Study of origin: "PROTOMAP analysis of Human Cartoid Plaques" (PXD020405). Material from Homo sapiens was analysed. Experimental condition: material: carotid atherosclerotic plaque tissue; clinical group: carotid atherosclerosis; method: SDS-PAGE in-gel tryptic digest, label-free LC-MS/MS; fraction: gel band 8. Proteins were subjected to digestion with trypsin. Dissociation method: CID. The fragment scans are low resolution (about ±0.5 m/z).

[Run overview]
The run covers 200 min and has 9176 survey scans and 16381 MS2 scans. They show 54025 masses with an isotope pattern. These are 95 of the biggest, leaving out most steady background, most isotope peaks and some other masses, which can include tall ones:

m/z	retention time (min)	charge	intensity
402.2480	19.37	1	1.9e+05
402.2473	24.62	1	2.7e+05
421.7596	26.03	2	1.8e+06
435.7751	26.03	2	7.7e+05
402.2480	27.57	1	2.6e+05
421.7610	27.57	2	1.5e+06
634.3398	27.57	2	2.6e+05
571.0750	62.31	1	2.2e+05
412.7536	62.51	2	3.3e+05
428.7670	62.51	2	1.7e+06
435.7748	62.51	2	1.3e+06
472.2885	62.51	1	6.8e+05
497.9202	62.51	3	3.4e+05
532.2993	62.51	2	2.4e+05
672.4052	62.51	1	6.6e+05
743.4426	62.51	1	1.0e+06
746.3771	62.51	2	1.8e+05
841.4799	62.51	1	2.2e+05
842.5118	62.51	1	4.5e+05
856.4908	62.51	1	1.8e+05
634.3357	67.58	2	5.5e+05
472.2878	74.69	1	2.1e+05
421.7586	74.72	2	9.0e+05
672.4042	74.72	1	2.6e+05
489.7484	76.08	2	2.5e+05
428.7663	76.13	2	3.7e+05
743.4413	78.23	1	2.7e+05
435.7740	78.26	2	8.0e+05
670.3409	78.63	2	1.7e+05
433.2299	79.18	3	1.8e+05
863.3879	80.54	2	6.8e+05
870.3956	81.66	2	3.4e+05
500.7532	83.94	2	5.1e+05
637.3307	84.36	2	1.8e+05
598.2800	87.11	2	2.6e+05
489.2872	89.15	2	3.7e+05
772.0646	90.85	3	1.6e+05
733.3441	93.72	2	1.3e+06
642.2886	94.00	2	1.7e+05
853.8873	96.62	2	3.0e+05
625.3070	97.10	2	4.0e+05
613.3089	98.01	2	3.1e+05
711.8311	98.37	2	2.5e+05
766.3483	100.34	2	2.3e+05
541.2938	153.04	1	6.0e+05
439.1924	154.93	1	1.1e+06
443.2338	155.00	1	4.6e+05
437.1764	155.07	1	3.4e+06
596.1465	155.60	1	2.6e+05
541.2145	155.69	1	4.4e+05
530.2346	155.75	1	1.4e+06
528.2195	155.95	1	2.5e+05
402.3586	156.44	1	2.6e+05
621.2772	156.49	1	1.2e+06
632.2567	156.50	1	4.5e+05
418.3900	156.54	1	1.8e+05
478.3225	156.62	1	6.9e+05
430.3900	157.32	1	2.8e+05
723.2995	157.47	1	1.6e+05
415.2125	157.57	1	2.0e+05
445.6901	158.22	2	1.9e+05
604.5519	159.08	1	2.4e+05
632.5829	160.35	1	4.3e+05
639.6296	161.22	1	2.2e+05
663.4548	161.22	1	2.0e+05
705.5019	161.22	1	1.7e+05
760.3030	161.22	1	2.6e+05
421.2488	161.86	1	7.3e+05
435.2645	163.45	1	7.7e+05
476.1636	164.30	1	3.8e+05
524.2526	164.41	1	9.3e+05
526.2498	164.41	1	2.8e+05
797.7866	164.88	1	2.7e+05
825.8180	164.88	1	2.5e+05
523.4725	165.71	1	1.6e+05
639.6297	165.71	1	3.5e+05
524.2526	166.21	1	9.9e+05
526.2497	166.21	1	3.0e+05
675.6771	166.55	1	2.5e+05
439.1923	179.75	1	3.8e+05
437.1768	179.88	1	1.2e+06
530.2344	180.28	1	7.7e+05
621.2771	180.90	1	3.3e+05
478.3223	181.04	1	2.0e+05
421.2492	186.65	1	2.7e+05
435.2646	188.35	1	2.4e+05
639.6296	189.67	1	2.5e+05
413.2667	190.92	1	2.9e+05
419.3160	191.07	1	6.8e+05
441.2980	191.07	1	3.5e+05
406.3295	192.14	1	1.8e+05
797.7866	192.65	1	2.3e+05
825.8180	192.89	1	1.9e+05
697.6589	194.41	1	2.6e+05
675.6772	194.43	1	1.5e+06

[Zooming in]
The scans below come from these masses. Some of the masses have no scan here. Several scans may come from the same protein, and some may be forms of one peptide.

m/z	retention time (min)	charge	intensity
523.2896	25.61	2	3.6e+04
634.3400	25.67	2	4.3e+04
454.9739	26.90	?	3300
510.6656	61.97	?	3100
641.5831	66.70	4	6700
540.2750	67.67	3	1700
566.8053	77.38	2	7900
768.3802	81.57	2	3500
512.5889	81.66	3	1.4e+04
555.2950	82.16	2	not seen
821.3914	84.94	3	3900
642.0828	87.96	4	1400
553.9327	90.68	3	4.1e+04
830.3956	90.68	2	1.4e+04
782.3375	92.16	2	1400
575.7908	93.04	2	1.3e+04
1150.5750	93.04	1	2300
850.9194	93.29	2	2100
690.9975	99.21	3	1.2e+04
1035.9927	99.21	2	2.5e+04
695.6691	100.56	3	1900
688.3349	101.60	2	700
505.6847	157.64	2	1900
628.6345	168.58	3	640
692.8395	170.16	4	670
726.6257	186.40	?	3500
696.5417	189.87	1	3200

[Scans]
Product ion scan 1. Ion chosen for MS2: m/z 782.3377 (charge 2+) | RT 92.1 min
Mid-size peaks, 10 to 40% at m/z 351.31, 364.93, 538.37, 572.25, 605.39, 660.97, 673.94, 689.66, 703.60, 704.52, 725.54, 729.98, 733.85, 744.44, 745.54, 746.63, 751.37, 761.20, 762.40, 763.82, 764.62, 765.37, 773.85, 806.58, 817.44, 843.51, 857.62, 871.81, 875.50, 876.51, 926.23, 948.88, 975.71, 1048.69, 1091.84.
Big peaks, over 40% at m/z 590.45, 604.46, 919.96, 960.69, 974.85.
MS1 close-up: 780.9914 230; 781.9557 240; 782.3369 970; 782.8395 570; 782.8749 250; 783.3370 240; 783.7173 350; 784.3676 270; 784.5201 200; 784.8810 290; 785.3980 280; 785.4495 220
Best match: not identified

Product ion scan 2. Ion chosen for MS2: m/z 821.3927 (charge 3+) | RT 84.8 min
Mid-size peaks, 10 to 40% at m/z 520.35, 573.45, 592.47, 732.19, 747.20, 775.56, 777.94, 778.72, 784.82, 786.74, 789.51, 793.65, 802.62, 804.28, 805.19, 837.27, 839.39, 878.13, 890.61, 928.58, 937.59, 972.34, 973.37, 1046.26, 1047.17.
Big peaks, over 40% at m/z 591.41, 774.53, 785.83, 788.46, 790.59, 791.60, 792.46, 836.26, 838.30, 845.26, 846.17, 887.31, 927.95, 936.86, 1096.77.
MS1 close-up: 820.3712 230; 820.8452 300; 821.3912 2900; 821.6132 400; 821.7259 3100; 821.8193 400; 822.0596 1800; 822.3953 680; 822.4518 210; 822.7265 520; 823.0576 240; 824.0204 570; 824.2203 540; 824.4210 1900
Best match: RQE[Methyl]C[Carbamidomethyl]SIPVC[Carbamidomethyl]GQDQVTVAM[Oxidation]TPR
How sure: 15%
Other possibilities: R[Methyl]QEC[Carbamidomethyl]SIPVC[Carbamidomethyl]GQDQVTVAM[Oxidation]TPR, 15%; RQEC[Carbamidomethyl]SIPVC[Carbamidomethyl]GQD[Methyl]QVTVAM[Oxidation]TPR, 5%
Localization is not certain.
Matched peaks (top candidate): y4 at 520.35; y5 at 591.41; y5 isotope at 592.47; b13-H2O²⁺ at 777.94; b6 at 788.46; y7 at 791.60; y7 isotope at 792.46; y15²⁺ at 838.30; b15-H2O²⁺ at 878.13; b15²⁺ at 887.31; y8 at 890.61; b16²⁺ at 936.86; b17²⁺ at 972.34

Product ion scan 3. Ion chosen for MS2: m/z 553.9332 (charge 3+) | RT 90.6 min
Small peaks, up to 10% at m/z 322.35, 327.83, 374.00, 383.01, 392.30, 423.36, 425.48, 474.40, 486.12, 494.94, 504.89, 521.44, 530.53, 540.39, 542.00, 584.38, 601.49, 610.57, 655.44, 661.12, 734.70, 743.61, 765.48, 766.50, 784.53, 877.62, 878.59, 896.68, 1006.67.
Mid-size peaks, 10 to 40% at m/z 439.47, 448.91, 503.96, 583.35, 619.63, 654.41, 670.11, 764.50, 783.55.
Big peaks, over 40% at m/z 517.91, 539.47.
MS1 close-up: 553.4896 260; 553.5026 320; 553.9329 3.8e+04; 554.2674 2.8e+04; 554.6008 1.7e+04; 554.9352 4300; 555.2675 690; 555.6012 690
Best match: KC[Carbamidomethyl]STSSLLEAC[Carbamidomethyl]TFR
How sure: 99%
Matched peaks: y2 at 322.35; y5²⁺ at 327.83; b7²⁺ at 383.01; y6²⁺ at 392.30; y3 at 423.36; b8²⁺ at 439.47; y7²⁺ at 448.91; b9-H2O²⁺ at 494.94; b9²⁺ at 503.96; b10-H2O²⁺ at 530.53; b10²⁺ at 539.47; y4 at 583.35; y4 isotope at 584.38; b11²⁺ at 619.63; y5 at 654.41; y5 isotope at 655.44; b12²⁺ at 670.11; b13²⁺ at 743.61; b7 at 764.50; y6 at 783.55; y6 isotope at 784.53; b8 at 877.62; y7 at 896.68; b9 at 1006.67

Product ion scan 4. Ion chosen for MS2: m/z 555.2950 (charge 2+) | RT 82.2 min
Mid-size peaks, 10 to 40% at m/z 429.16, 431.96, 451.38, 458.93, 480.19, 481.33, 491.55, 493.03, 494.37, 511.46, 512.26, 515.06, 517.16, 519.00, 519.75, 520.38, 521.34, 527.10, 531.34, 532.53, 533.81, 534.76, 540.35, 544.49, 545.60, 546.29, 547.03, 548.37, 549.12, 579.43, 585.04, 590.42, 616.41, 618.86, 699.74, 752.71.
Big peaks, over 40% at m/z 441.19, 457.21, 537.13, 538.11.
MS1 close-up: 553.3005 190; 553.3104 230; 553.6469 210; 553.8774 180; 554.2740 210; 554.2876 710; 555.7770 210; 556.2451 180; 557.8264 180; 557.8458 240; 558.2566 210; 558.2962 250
Best match: QAGVRGLGHQS
How sure: 60%
Other possibilities: HRRGGFSHR, 10%
Different peptides fit this precursor.
Matched peaks (top candidate): y10²⁺ at 491.55; b5 at 512.26; prec-H2O²⁺ at 546.29

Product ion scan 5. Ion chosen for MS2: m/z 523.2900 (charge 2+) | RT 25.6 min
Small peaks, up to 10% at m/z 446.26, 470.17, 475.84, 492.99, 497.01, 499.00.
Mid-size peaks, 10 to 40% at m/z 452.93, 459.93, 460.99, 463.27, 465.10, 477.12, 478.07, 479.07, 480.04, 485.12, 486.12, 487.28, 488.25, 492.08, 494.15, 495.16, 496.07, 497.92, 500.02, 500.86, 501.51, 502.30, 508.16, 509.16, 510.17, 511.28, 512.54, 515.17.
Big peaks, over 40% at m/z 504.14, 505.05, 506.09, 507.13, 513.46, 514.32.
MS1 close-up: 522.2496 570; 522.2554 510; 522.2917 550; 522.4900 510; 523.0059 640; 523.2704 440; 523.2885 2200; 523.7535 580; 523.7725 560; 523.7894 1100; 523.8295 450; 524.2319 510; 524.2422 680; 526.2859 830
Best match: unidentified

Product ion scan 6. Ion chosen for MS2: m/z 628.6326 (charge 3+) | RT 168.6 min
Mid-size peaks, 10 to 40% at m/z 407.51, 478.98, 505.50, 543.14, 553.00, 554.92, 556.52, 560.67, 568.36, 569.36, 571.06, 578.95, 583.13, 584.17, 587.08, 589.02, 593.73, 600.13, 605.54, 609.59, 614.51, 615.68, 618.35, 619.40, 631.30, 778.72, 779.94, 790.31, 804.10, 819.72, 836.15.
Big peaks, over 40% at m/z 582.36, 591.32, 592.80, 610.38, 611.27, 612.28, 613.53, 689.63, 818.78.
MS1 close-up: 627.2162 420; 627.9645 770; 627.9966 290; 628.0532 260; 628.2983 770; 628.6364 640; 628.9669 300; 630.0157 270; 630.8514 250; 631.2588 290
Best match: SDASHGHSGSRSASRQTR
How sure: 90%
Matched peaks: b12²⁺ at 584.17; b13²⁺ at 619.40; b9 at 836.15

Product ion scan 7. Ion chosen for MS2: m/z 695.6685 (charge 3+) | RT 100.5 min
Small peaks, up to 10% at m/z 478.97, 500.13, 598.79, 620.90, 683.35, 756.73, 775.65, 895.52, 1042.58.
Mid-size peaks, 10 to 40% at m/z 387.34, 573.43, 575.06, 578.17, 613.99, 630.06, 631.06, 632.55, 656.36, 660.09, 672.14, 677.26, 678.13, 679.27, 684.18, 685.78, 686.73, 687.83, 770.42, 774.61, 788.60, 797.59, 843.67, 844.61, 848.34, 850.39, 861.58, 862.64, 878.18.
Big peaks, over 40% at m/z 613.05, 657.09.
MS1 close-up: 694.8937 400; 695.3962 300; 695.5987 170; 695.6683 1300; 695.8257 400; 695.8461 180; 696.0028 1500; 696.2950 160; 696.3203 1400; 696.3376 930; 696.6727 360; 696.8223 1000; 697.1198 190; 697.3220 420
Best match: none found

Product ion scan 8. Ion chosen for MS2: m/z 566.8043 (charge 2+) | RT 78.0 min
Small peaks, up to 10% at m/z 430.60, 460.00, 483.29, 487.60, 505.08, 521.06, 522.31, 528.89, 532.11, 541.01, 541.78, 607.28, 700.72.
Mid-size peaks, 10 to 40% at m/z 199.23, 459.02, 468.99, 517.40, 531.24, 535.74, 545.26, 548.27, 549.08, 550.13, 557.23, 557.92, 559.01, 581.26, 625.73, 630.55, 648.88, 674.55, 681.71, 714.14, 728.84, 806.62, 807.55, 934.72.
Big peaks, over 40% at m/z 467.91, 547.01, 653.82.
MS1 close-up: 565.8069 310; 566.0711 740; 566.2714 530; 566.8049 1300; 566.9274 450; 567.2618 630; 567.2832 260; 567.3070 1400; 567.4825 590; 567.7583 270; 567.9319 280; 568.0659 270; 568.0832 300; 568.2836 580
Best match: no confident match

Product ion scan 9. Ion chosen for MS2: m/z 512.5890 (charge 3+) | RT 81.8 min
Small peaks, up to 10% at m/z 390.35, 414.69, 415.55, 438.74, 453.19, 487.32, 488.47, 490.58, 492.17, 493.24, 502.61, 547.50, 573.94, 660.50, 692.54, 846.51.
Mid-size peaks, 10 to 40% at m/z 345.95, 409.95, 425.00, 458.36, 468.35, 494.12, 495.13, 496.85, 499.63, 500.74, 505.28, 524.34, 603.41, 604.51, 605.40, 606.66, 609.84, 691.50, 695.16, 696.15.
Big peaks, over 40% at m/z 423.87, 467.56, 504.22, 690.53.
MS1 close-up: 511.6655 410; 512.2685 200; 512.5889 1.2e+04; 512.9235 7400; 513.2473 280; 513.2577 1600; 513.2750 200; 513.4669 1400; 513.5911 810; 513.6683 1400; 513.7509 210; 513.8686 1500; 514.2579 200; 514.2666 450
Best match: MEEAAAGATKASSRR
How sure: 85%
Matched peaks: y8²⁺ at 438.74; y9-H2O²⁺ at 458.36; y9²⁺ at 467.56; y4-H2O at 487.32; a5 at 504.22; y12²⁺ at 573.94; b13²⁺ or b6 at 603.41

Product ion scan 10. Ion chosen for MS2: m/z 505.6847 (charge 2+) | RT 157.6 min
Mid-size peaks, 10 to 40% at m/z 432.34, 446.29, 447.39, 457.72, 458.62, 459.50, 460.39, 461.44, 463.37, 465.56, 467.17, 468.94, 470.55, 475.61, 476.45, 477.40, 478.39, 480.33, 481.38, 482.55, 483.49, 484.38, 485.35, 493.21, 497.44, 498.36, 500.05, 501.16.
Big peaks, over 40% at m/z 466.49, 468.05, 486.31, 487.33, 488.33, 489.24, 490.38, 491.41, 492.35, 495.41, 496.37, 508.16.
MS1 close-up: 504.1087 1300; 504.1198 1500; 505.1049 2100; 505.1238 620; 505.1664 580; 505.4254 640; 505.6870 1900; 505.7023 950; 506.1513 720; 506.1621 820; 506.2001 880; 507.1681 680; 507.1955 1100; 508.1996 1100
Best match: EEEDDDMK
How sure: 60%
Matched peaks: y4 at 508.16

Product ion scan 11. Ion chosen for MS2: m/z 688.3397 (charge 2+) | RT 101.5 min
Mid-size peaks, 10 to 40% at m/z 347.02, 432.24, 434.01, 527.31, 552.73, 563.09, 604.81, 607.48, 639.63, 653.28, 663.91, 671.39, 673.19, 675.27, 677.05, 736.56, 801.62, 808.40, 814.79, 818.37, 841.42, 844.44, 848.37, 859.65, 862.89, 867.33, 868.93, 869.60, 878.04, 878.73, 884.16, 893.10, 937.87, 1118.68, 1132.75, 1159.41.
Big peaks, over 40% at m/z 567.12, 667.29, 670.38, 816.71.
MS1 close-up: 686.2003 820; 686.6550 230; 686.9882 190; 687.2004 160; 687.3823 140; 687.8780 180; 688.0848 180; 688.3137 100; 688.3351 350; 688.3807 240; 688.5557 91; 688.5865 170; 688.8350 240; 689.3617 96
Best match: KGGNADSWQREK
How sure: 45%
Matched peaks: y3 at 432.24; y9²⁺ at 567.12

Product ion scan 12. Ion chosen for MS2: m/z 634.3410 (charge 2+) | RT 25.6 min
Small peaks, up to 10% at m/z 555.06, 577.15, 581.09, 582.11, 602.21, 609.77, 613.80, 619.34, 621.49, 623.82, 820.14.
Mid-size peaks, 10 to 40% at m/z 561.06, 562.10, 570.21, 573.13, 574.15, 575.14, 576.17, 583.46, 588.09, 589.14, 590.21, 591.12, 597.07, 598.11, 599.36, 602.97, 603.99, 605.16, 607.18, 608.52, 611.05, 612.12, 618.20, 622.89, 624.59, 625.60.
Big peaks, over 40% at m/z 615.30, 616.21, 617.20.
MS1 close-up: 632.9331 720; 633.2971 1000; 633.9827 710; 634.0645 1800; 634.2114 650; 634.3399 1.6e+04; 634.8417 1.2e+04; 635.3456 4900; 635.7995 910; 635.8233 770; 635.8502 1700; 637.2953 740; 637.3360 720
Best match: RAGPLEVPADSR
How sure: 45%
Matched peaks: no ion series assigned

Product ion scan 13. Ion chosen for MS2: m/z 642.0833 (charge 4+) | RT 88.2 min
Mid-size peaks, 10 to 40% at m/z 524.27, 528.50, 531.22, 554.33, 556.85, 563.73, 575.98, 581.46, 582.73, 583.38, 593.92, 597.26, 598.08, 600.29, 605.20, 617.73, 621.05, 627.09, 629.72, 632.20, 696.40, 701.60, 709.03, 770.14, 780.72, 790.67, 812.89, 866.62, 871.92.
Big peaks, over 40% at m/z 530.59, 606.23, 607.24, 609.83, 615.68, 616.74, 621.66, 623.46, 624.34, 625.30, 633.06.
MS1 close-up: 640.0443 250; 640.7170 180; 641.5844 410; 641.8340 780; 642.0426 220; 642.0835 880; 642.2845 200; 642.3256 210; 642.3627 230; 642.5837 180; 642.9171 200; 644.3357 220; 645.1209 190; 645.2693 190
Best match: unknown

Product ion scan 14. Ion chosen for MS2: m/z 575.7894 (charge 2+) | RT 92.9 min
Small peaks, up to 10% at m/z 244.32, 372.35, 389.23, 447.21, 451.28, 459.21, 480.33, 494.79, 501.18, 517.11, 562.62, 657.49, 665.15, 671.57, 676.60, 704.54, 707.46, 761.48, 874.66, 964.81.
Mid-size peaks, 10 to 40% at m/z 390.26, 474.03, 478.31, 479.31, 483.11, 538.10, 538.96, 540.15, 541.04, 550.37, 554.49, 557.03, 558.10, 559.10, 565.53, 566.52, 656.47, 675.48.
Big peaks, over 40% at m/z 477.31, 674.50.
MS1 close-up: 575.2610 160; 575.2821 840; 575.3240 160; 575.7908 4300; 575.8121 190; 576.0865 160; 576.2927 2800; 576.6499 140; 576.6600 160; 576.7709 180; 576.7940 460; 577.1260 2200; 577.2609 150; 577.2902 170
Best match: DEQAFLGKDK
How sure: 90%
Matched peaks: y3 at 390.26; y4 at 447.21; b6 at 704.54; y6 at 707.46

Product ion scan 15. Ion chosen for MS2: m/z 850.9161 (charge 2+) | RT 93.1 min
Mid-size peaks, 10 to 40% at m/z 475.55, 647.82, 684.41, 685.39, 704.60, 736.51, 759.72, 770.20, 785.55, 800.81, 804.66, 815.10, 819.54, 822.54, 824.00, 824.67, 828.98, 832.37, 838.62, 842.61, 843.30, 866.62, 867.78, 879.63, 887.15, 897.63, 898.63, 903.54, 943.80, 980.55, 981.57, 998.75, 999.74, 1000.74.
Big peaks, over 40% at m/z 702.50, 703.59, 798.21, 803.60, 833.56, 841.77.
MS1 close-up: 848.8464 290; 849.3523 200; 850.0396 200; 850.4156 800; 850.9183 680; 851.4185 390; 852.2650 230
Best match: no reliable match

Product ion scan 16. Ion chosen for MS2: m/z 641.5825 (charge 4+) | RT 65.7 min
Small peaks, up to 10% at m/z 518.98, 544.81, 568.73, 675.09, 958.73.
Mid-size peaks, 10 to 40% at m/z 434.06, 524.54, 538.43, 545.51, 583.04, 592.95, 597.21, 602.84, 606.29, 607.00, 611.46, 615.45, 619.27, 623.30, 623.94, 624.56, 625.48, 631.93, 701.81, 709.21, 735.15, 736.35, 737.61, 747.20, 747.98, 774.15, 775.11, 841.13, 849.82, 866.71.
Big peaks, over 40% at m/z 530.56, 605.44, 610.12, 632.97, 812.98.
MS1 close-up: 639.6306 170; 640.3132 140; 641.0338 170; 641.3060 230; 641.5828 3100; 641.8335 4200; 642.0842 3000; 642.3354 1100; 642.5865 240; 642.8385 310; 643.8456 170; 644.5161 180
Best match: no reliable match

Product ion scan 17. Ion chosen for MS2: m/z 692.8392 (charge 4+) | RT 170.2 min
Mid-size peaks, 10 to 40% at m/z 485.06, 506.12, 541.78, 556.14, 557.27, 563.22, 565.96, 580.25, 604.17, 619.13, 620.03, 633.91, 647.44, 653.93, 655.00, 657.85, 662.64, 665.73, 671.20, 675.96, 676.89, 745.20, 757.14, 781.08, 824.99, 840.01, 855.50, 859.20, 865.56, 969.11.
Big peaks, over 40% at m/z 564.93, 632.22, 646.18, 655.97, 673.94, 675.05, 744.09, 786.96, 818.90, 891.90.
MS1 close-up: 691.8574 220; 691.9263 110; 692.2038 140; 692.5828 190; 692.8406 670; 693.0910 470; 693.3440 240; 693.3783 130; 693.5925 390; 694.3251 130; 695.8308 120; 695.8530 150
Best match: unidentified

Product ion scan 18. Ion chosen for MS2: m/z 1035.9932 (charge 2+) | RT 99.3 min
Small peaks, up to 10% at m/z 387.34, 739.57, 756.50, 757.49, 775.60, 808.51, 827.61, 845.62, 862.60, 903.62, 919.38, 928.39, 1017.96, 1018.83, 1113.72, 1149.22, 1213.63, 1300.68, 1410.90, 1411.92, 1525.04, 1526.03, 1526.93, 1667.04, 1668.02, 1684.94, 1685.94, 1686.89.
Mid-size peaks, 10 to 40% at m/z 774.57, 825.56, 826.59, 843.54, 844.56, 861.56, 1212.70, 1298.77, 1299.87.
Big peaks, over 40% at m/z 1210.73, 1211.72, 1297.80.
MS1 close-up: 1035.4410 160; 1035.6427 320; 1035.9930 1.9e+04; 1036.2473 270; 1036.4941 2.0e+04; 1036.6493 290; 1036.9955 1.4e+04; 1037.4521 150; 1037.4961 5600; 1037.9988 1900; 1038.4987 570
Best match: SEGSSVNLSPPLEQC[Carbamidomethyl]VPDR
How sure: 99%
Matched peaks: y3 at 387.34; b8-H2O or y6-H2O at 756.50; b8 or y6 at 774.57; b9-H2O at 843.54; b9 at 861.56; b9 isotope at 862.60; y7 at 903.62; y17²⁺ at 928.39; y9 at 1113.72; y10 at 1210.73; y10 isotope at 1211.72; y11 at 1297.80; y11 isotope at 1298.77; y12 at 1410.90; y12 isotope at 1411.92; y13 at 1525.04; y13 isotope at 1526.03; b16-H2O at 1667.04; b16-NH3 at 1668.02; b16 at 1684.94; b16 isotope at 1685.94

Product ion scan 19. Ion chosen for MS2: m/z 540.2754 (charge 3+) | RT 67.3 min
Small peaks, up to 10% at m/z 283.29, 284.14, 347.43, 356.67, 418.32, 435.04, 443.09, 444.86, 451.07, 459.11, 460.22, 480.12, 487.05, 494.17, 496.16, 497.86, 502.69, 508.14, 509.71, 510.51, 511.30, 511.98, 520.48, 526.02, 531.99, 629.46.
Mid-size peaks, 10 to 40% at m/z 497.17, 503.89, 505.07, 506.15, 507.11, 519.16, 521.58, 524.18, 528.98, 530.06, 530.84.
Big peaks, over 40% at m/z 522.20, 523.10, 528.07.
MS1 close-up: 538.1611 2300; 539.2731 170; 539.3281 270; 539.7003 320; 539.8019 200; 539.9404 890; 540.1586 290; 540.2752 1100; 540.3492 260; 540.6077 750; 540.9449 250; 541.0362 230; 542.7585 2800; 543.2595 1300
Best match: GC[Carbamidomethyl]IGEAWAKDSGLVR
How sure: 55%
Other possibilities: QVGSGVTTDQVQAEAK at M+1, 10%
Different peptides fit this precursor.
Matched peaks (top candidate): y14³⁺ at 521.58

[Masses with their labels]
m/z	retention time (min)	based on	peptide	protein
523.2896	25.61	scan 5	unknown	-
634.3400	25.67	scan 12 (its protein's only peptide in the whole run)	RAGPLEVPADSR (only a guess)	TGFBR3L, if the peptide is right (rests on one peptide)
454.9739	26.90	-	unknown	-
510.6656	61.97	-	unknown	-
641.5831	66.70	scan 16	unknown	-
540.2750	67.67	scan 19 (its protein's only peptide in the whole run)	GC[Carbamidomethyl]IGEAWAKDSGLVR (uncertain)	TRIM8, if the peptide is right (rests on one peptide)
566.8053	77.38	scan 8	unknown	-
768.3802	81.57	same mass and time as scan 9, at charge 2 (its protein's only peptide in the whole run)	MEEAAAGATKASSRR	USP51 (rests on one peptide)
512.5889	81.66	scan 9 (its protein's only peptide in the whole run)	MEEAAAGATKASSRR	USP51 (rests on one peptide)
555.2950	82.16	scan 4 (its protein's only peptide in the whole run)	QAGVRGLGHQS (uncertain)	CENPB, if the peptide is right (rests on one peptide)
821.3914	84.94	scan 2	RQE[Methyl]C[Carbamidomethyl]SIPVC[Carbamidomethyl]GQDQVTVAM[Oxidation]TPR (only a guess)	F2, if the peptide is right
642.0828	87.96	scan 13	unknown	-
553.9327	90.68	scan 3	KC[Carbamidomethyl]STSSLLEAC[Carbamidomethyl]TFR	TF
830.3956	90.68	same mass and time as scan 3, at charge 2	KC[Carbamidomethyl]STSSLLEAC[Carbamidomethyl]TFR	TF
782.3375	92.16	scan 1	unknown	-
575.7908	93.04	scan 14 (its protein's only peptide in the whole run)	DEQAFLGKDK	CNST (rests on one peptide)
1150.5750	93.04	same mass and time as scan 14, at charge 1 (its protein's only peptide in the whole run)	DEQAFLGKDK	CNST (rests on one peptide)
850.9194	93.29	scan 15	unknown	-
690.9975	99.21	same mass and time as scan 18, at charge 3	SEGSSVNLSPPLEQC[Carbamidomethyl]VPDR	F2
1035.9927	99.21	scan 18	SEGSSVNLSPPLEQC[Carbamidomethyl]VPDR	F2
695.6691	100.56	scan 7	unknown	-
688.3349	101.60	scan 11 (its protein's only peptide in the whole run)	KGGNADSWQREK (only a guess)	KBTBD4, if the peptide is right (rests on one peptide)
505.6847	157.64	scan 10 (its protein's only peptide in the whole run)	EEEDDDMK (uncertain)	CHMP4B, if the peptide is right (rests on one peptide)
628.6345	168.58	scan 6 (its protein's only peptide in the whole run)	SDASHGHSGSRSASRQTR	FLG, a contaminant (rests on one peptide)
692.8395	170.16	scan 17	unknown	-
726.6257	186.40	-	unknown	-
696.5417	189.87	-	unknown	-